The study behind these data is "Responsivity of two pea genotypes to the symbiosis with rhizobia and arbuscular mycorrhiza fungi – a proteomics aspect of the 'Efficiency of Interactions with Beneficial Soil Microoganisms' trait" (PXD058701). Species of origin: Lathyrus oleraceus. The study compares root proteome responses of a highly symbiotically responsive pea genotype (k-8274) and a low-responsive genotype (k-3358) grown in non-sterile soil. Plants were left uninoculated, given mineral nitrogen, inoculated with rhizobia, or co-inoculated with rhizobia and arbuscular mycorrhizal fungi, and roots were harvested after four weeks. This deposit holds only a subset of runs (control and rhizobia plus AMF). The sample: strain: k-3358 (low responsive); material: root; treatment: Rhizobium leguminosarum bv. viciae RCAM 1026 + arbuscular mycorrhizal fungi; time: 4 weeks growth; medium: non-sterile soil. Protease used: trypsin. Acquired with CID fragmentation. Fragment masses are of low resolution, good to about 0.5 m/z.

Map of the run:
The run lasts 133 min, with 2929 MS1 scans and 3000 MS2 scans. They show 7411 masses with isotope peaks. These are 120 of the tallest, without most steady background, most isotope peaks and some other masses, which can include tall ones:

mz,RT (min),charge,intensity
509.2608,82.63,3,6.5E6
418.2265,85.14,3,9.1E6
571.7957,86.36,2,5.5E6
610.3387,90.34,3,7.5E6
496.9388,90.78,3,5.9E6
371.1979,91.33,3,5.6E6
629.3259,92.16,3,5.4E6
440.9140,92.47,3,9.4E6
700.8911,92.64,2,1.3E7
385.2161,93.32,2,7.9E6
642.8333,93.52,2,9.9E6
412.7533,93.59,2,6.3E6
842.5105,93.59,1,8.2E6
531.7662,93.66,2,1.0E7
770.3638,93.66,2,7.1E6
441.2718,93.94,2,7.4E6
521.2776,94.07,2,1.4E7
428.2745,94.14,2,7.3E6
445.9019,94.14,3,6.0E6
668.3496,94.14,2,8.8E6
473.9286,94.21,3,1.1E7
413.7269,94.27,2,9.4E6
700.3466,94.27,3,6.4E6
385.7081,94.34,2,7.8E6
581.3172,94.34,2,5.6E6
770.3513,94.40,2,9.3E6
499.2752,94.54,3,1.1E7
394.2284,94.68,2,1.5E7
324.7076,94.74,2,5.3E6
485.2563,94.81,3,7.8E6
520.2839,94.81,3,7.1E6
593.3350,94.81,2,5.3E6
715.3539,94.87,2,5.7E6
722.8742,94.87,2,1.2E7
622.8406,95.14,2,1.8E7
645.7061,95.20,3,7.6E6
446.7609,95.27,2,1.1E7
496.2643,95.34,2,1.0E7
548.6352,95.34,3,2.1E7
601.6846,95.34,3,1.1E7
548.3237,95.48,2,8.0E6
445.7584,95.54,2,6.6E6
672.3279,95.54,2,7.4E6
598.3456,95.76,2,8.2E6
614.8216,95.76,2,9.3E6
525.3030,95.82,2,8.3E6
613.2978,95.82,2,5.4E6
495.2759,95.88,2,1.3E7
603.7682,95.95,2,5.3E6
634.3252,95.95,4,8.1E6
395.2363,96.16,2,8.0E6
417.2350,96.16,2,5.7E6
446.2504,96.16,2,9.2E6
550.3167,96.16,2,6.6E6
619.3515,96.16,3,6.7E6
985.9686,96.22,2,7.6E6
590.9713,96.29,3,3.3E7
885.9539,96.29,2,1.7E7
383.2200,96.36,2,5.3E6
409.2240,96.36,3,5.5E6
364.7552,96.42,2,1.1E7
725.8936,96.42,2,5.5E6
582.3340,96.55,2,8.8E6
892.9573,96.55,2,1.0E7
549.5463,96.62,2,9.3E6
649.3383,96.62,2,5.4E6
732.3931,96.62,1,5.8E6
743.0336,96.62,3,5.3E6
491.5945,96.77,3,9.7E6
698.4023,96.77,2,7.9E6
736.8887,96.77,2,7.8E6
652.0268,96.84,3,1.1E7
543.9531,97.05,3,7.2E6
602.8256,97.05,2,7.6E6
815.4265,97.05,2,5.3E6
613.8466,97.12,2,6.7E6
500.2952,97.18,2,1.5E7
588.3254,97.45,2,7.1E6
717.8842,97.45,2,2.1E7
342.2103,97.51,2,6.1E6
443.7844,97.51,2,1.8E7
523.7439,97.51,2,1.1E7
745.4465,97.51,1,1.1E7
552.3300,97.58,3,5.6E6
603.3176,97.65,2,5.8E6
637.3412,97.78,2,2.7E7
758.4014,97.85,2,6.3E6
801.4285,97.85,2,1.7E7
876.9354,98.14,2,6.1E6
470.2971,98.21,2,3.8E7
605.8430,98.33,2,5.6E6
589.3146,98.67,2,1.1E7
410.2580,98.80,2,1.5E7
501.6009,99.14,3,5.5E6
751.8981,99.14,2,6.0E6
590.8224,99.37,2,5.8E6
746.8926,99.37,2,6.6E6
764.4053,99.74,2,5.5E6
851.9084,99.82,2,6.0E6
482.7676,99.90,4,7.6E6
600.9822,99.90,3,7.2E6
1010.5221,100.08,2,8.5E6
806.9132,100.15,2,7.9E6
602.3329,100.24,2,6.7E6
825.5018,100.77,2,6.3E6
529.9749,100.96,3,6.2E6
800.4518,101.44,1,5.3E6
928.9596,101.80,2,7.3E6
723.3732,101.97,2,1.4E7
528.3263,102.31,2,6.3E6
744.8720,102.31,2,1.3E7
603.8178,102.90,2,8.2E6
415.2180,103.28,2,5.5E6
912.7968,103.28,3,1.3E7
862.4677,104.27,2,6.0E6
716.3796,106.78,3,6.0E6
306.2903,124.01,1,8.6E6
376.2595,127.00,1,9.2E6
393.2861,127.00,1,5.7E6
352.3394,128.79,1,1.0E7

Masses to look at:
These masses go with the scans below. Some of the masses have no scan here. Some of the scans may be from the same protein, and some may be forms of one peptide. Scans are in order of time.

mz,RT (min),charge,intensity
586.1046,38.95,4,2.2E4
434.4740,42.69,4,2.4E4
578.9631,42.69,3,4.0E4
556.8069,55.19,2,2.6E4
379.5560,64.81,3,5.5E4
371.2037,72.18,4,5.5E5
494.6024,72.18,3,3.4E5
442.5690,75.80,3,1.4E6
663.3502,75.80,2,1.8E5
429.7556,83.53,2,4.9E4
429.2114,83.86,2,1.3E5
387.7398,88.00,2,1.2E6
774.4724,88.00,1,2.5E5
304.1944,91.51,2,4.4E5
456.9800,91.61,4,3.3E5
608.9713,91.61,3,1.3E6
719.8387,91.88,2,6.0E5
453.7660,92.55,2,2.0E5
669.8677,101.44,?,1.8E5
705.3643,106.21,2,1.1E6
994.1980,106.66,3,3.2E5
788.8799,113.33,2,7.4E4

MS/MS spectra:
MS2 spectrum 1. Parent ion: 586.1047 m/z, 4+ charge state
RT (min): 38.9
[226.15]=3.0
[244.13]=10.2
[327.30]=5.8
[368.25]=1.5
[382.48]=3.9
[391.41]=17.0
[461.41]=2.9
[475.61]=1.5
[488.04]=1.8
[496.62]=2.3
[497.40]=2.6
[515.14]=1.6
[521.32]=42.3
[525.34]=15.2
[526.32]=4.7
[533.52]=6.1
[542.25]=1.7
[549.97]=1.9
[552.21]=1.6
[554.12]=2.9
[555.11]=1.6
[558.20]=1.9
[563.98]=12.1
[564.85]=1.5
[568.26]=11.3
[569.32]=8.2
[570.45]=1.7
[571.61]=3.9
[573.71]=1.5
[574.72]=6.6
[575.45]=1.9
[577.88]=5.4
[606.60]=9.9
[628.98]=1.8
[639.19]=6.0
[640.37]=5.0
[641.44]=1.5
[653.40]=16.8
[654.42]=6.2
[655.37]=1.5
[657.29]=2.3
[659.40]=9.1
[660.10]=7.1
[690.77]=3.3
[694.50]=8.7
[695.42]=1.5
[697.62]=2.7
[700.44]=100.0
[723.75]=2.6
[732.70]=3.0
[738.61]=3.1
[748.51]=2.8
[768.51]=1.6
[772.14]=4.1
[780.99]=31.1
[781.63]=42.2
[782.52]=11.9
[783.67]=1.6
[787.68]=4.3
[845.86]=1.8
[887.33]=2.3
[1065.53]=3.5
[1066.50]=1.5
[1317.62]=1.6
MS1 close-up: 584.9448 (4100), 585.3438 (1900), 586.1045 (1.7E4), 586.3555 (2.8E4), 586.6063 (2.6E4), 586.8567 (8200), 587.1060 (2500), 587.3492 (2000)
Possible identities: unknown

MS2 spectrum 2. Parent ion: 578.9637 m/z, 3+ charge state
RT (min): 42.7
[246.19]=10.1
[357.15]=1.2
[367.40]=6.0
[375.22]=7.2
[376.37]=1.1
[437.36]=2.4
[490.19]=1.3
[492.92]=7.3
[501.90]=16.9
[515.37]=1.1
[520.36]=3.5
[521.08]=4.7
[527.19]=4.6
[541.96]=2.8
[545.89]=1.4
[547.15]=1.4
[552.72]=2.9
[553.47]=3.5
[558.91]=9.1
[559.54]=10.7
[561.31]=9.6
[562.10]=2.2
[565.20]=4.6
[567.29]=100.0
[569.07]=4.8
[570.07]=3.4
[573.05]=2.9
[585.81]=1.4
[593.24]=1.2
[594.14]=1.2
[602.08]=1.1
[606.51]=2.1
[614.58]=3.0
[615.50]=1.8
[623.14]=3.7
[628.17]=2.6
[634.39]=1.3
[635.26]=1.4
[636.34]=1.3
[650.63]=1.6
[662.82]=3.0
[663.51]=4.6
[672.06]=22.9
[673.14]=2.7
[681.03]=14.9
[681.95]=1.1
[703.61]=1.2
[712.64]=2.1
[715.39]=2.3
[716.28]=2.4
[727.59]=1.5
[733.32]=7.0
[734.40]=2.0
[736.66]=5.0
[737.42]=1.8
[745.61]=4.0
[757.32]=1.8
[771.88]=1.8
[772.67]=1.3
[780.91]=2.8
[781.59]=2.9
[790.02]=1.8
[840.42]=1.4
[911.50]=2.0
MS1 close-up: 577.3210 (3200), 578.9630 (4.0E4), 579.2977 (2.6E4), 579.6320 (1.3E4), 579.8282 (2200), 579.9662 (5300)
Possible identities:
1) HRRPADENIRDEAR	99%
Marked peaks: 246.19 is y2, 375.22 is y3, 437.36 is y7^2+, 501.90 is y8^2+, 559.54 is y9^2+, 733.32 is b6, 681.03 is b11^2+, 745.61 is b12^2+, 780.91 is b13^2+, 715.39 is b6-18, 672.06 is b11-18^2+, 376.37 is y3 isotope, 734.40 is b6 isotope

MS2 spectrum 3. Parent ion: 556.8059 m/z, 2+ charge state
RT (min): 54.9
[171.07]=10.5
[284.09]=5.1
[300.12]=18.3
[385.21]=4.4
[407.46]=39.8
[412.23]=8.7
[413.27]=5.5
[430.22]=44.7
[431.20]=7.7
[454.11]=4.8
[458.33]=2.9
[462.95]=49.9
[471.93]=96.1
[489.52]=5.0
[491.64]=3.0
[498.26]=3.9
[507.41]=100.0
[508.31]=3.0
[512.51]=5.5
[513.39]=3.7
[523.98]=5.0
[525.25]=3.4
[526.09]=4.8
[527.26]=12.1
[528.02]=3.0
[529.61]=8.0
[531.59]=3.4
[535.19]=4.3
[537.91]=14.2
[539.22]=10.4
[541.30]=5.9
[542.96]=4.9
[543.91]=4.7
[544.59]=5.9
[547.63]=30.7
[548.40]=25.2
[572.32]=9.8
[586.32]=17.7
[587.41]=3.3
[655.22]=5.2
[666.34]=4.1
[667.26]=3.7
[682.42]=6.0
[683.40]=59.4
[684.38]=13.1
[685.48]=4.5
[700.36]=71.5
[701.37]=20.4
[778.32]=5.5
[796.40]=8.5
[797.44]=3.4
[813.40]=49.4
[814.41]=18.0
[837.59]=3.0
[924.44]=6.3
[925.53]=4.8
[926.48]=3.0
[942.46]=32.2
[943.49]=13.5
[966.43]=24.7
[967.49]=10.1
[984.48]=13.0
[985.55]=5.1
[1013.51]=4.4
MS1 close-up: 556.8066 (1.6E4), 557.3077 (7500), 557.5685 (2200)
Possible identities:
1) VAEINRPGEK	99%
Marked peaks: 430.22 is y4, 586.32 is y5, 700.36 is y6, 813.40 is y7, 407.46 is y7^2+, 942.46 is y8, 471.93 is y8^2+, 1013.51 is y9, 507.41 is y9^2+, 171.07 is b2, 300.12 is b3, 527.26 is b5, 683.40 is b6, 966.43 is b9, 412.23 is y4-18, 682.42 is y6-18, 796.40 is y7-17, 924.44 is y8-18, 666.34 is b6-17, 385.21 is a4, 547.63 is precursor-18^2+, 431.20 is y4 isotope, 587.41 is y5 isotope, 684.38 is b6 isotope, 701.37 is y6 isotope, 797.44 is y7-17 isotope, 814.41 is y7 isotope, 943.49 is y8 isotope, 967.49 is b9 isotope

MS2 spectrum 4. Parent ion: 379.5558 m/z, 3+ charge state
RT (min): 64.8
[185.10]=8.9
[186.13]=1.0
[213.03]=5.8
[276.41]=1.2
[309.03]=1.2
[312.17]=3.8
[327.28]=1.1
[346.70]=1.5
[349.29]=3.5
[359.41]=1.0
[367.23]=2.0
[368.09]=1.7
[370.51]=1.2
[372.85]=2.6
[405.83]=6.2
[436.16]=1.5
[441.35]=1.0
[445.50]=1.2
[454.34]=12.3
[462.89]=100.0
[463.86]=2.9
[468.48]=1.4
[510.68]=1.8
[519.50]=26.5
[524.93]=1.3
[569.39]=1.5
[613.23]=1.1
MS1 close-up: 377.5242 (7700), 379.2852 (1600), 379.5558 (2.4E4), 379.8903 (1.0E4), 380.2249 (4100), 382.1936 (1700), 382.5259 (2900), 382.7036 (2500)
Possible identities:
1) VLRNEGVPPR	75%
Marked peaks: 462.89 is y8^2+, 519.50 is y9^2+, 213.03 is b2

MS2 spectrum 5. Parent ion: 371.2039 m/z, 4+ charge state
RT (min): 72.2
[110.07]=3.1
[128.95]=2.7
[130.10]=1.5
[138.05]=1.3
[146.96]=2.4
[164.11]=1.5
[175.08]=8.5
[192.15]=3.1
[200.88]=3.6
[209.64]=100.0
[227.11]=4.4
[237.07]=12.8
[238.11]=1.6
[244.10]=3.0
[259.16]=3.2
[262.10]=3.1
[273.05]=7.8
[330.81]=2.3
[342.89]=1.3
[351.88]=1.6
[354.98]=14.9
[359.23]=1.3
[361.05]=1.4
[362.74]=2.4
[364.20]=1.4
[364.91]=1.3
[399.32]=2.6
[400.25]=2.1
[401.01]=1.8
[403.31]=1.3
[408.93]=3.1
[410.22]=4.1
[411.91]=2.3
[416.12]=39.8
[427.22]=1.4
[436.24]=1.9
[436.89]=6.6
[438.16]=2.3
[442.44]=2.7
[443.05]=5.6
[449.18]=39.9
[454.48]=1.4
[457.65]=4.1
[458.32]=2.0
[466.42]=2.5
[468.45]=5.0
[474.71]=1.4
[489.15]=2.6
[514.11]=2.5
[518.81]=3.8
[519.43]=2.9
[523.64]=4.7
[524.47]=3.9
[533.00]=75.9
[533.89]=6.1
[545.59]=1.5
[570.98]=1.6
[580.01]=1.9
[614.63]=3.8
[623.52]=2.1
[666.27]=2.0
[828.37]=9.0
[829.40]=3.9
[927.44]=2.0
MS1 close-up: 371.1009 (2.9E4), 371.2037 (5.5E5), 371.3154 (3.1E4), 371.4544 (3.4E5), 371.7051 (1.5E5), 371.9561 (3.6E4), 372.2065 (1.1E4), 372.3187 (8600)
Possible identities:
1) HVSNLDRLESRR	99%
Marked peaks: 175.08 is y1, 209.64 is y3^2+, 408.93 is y6^2+, 466.42 is y7^2+, 623.52 is y10^2+, 416.12 is y10^3+, 449.18 is y11^3+, 237.07 is b2, 438.16 is b4, 666.27 is b6, 411.91 is b7^2+, 468.45 is b8^2+, 533.00 is b9^2+

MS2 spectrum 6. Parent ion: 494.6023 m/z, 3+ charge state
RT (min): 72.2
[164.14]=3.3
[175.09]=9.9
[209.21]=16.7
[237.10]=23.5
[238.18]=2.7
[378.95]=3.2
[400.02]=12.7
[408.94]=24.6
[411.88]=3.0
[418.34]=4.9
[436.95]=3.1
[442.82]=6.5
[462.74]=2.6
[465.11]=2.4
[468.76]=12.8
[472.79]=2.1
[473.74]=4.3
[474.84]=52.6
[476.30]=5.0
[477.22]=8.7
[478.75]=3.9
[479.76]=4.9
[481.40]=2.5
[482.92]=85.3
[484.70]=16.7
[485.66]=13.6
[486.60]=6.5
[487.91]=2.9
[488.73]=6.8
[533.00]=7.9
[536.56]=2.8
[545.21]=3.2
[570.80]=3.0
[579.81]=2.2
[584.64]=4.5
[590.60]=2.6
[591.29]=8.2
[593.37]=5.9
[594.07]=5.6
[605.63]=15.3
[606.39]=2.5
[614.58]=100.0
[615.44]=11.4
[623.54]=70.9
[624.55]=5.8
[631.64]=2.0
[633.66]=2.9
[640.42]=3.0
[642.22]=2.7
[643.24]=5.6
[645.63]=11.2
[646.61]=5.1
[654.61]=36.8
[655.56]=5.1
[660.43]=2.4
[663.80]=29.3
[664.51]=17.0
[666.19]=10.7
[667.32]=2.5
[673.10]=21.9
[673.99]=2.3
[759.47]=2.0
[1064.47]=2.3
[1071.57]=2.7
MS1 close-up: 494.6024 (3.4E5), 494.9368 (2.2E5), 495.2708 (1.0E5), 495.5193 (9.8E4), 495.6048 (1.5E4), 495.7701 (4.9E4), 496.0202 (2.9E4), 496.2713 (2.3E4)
The same neutral mass as scan 5, at another charge and at about the same time. Recurring here: that scan's b2, b6, b7^2+, b9^2+, y1, y6^2+ and y10^2+.
Possible identities:
1) HVSNLDRLESRR	99%
Marked peaks: 175.09 is y1, 418.34 is y3, 660.43 is y5, 408.94 is y6^2+, 579.81 is y9^2+, 623.54 is y10^2+, 673.10 is y11^2+, 237.10 is b2, 666.19 is b6, 411.88 is b7^2+, 1064.47 is b9, 533.00 is b9^2+, 654.61 is b11^2+, 614.58 is y10-18^2+, 663.80 is y11-18^2+, 209.21 is a2, 667.32 is b6 isotope

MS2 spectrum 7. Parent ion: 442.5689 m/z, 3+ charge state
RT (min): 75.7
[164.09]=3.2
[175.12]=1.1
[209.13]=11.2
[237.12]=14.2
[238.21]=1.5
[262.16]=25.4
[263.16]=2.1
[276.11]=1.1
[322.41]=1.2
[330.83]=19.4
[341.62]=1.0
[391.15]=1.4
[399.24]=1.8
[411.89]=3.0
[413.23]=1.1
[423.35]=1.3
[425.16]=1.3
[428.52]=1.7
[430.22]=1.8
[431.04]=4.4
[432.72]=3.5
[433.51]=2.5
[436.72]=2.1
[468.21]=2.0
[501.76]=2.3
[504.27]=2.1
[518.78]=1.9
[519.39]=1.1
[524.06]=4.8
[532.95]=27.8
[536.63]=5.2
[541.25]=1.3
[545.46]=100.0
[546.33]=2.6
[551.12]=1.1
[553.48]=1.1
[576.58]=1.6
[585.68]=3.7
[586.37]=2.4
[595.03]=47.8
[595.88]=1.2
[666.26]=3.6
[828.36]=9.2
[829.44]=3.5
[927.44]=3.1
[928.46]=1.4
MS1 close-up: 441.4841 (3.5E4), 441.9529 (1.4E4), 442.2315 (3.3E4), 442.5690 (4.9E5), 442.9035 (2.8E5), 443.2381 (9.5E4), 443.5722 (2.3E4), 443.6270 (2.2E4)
Compared with scan 6, the neutral mass is about 156.10 Da lighter. The peaks in common include scan 6's b2, b6, b7^2+ and b9^2+. Moved by the same mass, divided by the ion's charge: scan 6's y3 to 262.16 (y2 here), y5 to 504.27 (y4 here), y6^2+ to 330.83 (y5^2+ here), y9^2+ to 501.76 (y8^2+ here), y10^2+ to 545.46 (y9^2+ here).
Possible identities:
1) HVSNLDRLESR	99%
Marked peaks: 262.16 is y2, 504.27 is y4, 330.83 is y5^2+, 501.76 is y8^2+, 545.46 is y9^2+, 595.03 is y10^2+, 237.12 is b2, 666.26 is b6, 411.89 is b7^2+, 532.95 is b9^2+, 209.13 is a2

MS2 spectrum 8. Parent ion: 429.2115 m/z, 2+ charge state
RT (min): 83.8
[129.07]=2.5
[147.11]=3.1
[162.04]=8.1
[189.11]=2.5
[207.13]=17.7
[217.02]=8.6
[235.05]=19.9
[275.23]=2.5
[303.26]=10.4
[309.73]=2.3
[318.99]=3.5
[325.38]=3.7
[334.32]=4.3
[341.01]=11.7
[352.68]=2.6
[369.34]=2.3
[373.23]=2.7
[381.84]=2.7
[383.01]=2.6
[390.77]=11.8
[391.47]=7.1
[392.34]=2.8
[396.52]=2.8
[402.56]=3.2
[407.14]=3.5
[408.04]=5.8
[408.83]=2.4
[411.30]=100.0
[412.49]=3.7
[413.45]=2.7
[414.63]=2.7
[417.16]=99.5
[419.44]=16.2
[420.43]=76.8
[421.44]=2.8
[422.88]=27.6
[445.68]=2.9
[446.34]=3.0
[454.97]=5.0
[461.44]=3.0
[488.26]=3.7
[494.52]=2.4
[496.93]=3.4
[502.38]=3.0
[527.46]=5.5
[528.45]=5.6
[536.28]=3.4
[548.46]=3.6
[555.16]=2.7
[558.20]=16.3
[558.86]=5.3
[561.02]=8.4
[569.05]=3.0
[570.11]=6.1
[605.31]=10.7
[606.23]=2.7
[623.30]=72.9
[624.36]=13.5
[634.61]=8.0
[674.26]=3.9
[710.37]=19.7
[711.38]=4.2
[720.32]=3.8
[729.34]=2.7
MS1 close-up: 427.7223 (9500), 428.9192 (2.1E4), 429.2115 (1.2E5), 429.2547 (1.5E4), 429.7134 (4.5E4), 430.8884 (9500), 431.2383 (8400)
Possible identities:
1) FSSNFGAK	75%
Marked peaks: 147.11 is y1, 275.23 is y3, 536.28 is y5, 623.30 is y6, 710.37 is y7, 235.05 is b2, 605.31 is y6-18, 303.26 is y6-18^2+, 217.02 is b2-18, 207.13 is a2, 420.43 is precursor-18^2+, 624.36 is y6 isotope

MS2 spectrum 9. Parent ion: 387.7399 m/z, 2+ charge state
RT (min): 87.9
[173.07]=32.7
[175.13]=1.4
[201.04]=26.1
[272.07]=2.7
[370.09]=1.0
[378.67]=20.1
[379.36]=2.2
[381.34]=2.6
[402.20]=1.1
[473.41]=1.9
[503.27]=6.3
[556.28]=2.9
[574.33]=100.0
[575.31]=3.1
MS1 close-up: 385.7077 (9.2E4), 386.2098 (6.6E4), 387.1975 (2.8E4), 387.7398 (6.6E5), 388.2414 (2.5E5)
Possible identities:
1) SLATAIAK	90%
Marked peaks: 402.20 is y4, 503.27 is y5, 574.33 is y6, 201.04 is b2, 272.07 is b3, 556.28 is y6-18, 173.07 is a2, 378.67 is precursor-18^2+, 575.31 is y6 isotope

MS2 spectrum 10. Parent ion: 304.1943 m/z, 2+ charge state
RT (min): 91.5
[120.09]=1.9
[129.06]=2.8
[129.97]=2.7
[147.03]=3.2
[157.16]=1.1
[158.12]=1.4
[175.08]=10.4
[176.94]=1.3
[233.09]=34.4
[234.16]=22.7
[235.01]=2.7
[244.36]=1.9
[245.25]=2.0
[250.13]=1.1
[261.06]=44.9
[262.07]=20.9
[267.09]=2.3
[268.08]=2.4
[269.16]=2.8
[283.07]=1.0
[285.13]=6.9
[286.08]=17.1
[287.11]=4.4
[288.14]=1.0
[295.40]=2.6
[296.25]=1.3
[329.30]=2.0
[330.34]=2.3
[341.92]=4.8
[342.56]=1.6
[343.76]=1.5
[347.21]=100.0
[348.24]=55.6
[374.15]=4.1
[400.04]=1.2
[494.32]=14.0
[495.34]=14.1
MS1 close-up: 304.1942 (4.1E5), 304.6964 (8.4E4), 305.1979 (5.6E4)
Possible identities: none found

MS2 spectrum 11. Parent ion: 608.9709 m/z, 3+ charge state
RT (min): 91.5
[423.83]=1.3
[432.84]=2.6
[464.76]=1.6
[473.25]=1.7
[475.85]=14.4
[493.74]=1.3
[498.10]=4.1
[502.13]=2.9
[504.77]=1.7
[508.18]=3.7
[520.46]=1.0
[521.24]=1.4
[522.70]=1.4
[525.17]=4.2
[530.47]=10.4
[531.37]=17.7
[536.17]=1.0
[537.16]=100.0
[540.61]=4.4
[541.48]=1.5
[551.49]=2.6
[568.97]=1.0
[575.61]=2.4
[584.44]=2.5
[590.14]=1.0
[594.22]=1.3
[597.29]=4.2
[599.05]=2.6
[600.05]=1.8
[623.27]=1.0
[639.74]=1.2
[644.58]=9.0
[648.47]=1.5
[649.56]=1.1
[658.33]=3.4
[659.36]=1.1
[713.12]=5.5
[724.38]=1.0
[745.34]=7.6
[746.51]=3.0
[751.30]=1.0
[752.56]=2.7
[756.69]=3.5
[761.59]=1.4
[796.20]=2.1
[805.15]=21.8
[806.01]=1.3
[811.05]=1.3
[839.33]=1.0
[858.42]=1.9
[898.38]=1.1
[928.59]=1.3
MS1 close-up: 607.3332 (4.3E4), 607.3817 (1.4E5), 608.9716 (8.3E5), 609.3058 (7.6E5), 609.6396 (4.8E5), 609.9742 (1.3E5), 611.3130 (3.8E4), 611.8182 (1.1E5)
Possible identities:
1) TDPSHWDKISQGGLQR	99%
Marked peaks: 530.47 is y5, 658.33 is y6, 745.34 is y7, 551.49 is y10^2+, 644.58 is y11^2+, 713.12 is y12^2+, 756.69 is y13^2+, 805.15 is y14^2+, 537.16 is y14^3+, 584.44 is b10^2+, 475.85 is y12^3+ or b8-17^2+, 659.36 is y6 isotope, 746.51 is y7 isotope

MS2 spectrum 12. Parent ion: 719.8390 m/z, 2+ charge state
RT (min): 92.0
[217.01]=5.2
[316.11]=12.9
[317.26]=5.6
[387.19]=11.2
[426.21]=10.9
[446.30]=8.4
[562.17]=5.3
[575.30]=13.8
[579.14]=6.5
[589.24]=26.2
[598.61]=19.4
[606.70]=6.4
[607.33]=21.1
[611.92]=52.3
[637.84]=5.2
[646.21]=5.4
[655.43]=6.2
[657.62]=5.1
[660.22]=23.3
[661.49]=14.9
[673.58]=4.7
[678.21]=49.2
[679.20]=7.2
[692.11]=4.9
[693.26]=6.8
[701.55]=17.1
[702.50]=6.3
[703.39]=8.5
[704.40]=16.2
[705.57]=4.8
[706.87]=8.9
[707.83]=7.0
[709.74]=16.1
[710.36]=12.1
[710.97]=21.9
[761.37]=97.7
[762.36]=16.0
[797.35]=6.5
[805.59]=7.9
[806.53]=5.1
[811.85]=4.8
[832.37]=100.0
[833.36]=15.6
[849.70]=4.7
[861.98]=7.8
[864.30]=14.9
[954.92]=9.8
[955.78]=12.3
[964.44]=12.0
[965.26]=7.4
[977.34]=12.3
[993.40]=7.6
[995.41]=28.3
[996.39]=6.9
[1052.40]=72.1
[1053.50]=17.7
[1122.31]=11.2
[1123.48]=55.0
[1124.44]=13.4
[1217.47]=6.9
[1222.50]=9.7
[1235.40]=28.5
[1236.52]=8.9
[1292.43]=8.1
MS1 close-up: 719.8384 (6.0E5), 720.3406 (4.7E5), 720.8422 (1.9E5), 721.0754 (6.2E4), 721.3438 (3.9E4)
Possible identities:
1) SEVAGYAGEEELGK	99%
Marked peaks: 446.30 is y4, 575.30 is y5, 704.40 is y6, 761.37 is y7, 832.37 is y8, 995.41 is y9, 1052.40 is y10, 1123.48 is y11, 562.17 is y11^2+, 1222.50 is y12, 611.92 is y12^2+, 217.01 is b2, 316.11 is b3, 387.19 is b4, 607.33 is b6, 678.21 is b7, 864.30 is b9, 993.40 is b10, 1122.31 is b11, 1235.40 is b12, 1292.43 is b13, 977.34 is y9-18, 426.21 is b5-18, 589.24 is b6-18, 660.22 is b7-18, 1217.47 is b12-18, 579.14 is a6, 710.97 is precursor-18^2+, 679.20 is b7 isotope, 705.57 is y6 isotope, 762.36 is y7 isotope, 833.36 is y8 isotope, 996.39 is y9 isotope, 1053.50 is y10 isotope, 1124.44 is y11 isotope, 1236.52 is b12 isotope

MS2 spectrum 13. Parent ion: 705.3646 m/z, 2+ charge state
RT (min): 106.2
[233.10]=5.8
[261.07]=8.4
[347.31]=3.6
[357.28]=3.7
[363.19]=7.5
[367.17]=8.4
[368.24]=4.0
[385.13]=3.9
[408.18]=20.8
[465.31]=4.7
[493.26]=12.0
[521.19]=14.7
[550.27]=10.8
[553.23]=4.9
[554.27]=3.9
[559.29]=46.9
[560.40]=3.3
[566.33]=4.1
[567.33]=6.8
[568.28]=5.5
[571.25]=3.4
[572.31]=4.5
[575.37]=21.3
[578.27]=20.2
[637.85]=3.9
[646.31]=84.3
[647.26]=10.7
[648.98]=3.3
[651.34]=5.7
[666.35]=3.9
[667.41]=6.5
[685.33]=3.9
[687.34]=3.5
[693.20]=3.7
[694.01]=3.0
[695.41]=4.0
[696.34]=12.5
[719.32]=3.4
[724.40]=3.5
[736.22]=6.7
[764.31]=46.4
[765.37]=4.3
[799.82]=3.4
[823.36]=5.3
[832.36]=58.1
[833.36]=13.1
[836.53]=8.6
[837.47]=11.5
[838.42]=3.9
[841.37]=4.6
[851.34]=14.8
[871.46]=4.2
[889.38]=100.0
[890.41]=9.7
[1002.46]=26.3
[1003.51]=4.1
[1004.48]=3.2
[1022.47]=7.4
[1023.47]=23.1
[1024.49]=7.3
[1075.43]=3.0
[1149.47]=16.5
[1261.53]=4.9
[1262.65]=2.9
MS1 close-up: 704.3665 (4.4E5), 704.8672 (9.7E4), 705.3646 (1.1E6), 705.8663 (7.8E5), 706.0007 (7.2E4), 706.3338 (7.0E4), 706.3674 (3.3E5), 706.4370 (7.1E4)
Possible identities:
1) IFFIGWSPDTAR	99%
Marked peaks: 559.29 is y5, 646.31 is y6, 832.36 is y7, 889.38 is y8, 1002.46 is y9, 1149.47 is y10, 575.37 is y10^2+, 261.07 is b2, 408.18 is b3, 521.19 is b4, 578.27 is b5, 764.31 is b6, 851.34 is b7, 233.10 is a2, 493.26 is a4, 550.27 is a5, 823.36 is a7, 696.34 is precursor-18^2+, 647.26 is y6 isotope, 765.37 is b6 isotope, 890.41 is y8 isotope, 1003.51 is y9 isotope

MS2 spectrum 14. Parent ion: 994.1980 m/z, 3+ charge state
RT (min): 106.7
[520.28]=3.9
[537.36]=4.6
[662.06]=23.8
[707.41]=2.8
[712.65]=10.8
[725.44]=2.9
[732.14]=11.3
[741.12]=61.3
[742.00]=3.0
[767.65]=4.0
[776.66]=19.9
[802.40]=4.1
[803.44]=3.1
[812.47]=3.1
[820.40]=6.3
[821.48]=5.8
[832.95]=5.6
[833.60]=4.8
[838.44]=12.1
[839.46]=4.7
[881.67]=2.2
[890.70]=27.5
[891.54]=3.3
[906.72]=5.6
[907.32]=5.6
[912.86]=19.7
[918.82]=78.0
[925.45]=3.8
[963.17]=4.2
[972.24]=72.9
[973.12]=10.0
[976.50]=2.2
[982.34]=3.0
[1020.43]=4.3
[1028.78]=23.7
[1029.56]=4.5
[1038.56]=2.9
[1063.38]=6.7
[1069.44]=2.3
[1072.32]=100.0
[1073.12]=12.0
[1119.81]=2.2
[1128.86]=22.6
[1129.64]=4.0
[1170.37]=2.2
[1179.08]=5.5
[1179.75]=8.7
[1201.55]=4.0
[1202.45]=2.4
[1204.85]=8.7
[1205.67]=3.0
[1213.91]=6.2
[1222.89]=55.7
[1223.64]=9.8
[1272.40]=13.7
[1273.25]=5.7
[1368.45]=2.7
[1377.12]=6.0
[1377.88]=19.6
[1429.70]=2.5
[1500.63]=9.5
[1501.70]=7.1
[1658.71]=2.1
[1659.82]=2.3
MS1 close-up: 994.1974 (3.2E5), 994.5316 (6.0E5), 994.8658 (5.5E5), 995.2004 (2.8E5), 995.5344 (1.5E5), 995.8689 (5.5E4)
Possible identities:
1) LNPLVSTLSLYDIAGTPGVAADVSHINSR	99%
Marked peaks: 812.47 is y7, 1069.44 is y10, 662.06 is y13^2+, 712.65 is y14^2+, 741.12 is y15^2+, 776.66 is y16^2+, 832.95 is y17^2+, 890.70 is y18^2+, 972.24 is y19^2+, 1028.78 is y20^2+, 1072.32 is y21^2+, 1128.86 is y22^2+, 1179.08 is y23^2+, 1222.89 is y24^2+, 1272.40 is y25^2+, 918.82 is y27^3+, 537.36 is b5, 725.44 is b7, 838.44 is b8, 925.45 is b9, 1038.56 is b10, 1201.55 is b11, 1429.70 is b13, 1500.63 is b14, 1658.71 is b16, 732.14 is y15-18^2+, 707.41 is b7-18, 820.40 is b8-18, 912.86 is y27-18^3+ or y27-17^3+, 839.46 is b8 isotope, 1202.45 is b11 isotope, 1501.70 is b14 isotope, 1659.82 is b16 isotope

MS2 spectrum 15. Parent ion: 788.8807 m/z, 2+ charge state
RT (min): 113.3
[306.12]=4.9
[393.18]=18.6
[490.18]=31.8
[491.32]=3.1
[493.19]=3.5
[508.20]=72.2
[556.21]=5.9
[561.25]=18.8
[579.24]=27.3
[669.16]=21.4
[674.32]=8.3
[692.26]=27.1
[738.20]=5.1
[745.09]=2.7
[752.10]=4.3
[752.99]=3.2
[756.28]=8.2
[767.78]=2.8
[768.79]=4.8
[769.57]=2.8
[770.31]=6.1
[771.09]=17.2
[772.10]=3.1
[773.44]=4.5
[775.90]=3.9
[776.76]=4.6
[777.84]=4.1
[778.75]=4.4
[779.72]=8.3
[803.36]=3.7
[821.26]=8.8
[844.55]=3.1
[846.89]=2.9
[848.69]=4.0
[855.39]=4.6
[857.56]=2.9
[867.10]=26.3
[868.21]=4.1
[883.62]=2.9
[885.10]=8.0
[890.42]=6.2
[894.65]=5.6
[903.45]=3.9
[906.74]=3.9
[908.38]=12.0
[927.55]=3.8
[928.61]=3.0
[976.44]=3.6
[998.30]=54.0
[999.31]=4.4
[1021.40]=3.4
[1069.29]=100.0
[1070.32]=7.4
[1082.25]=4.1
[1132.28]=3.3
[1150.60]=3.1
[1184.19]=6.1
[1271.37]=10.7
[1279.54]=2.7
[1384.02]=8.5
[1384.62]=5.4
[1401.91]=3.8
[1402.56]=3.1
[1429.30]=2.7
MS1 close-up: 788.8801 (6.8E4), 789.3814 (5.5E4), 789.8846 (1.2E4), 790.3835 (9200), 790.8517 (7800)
Possible identities:
1) (ac)-AAIEELSELADSMR	99%
Marked peaks: 306.12 is y2, 393.18 is y3, 508.20 is y4, 579.24 is y5, 692.26 is y6, 821.26 is y7, 908.38 is y8, 1021.40 is y9, 1150.60 is y10, 1279.54 is y11, 556.21 is b5, 669.16 is b6, 756.28 is b7, 885.10 is b8, 998.30 is b9, 1069.29 is b10, 1271.37 is b12, 1402.56 is b13, 490.18 is y4-18, 561.25 is y5-18, 674.32 is y6-18, 803.36 is y7-18, 890.42 is y8-18, 738.20 is b7-18, 1384.62 is b13-18, 779.72 is precursor-18^2+, 491.32 is y4-18 isotope, 999.31 is b9 isotope, 1070.32 is b10 isotope

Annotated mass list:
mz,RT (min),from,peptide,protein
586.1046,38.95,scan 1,unassigned,-
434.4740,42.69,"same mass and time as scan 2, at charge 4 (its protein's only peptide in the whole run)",HRRPADENIRDEAR,threonine synthase (A0A9D4X2Q2) (rests on one peptide)
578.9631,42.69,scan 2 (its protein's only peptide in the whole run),HRRPADENIRDEAR,threonine synthase (A0A9D4X2Q2) (rests on one peptide)
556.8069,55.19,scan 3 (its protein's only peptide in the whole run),VAEINRPGEK,"Succinate dehydrogenase [ubiquinone] flavoprotein subunit, mitochondrial (A0A9D4YG42) (rests on one peptide)"
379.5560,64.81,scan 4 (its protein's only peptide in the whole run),VLRNEGVPPR (uncertain),"Trichome birefringence-like N-terminal domain-containing protein (A0A9D4XBJ3), if the peptide is right (rests on one peptide)"
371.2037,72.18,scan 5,HVSNLDRLESRR,Sus1
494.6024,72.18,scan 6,HVSNLDRLESRR,Sus1
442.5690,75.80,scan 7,HVSNLDRLESR,Sus1
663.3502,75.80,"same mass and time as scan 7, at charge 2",HVSNLDRLESR,Sus1
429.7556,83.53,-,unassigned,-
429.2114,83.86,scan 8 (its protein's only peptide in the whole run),FSSNFGAK (uncertain),"Glutathione reductase, cytosolic (Q43621), if the peptide is right (rests on one peptide)"
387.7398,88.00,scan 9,SLATAIAK,Malate dehydrogenase (A0A9D5AQ33)
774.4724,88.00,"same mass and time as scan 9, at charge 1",SLATAIAK,Malate dehydrogenase (A0A9D5AQ33)
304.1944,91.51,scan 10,unassigned,-
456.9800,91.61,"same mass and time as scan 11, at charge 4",TDPSHWDKISQGGLQR,Sus1
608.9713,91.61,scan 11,TDPSHWDKISQGGLQR,Sus1
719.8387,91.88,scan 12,SEVAGYAGEEELGK,Malate dehydrogenase (A0A9D5AQ33)
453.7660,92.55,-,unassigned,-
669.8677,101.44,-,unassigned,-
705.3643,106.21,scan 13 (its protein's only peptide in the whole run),IFFIGWSPDTAR,Actin-depolymerizing factor 2 (A0A9D5BNR1) (rests on one peptide)
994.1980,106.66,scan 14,LNPLVSTLSLYDIAGTPGVAADVSHINSR,Malate dehydrogenase (A0A9D5AQ33)
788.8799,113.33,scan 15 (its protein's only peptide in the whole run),(ac)-AAIEELSELADSMR,dynamin GTPase (A0A9D4ZZ61) (rests on one peptide)

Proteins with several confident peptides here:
- Scans 5, 6, 7 and 11: 3 peptides of Sucrose synthase (Sus1, Q9T0M9). These scans cover residues 731-746 and 772-783 of its 806 residues.
- Scans 9, 12 and 14: 3 peptides of Malate dehydrogenase (KIW84_044187, A0A9D5AQ33). These scans cover residues 88-130 and 165-172 of its 379 residues.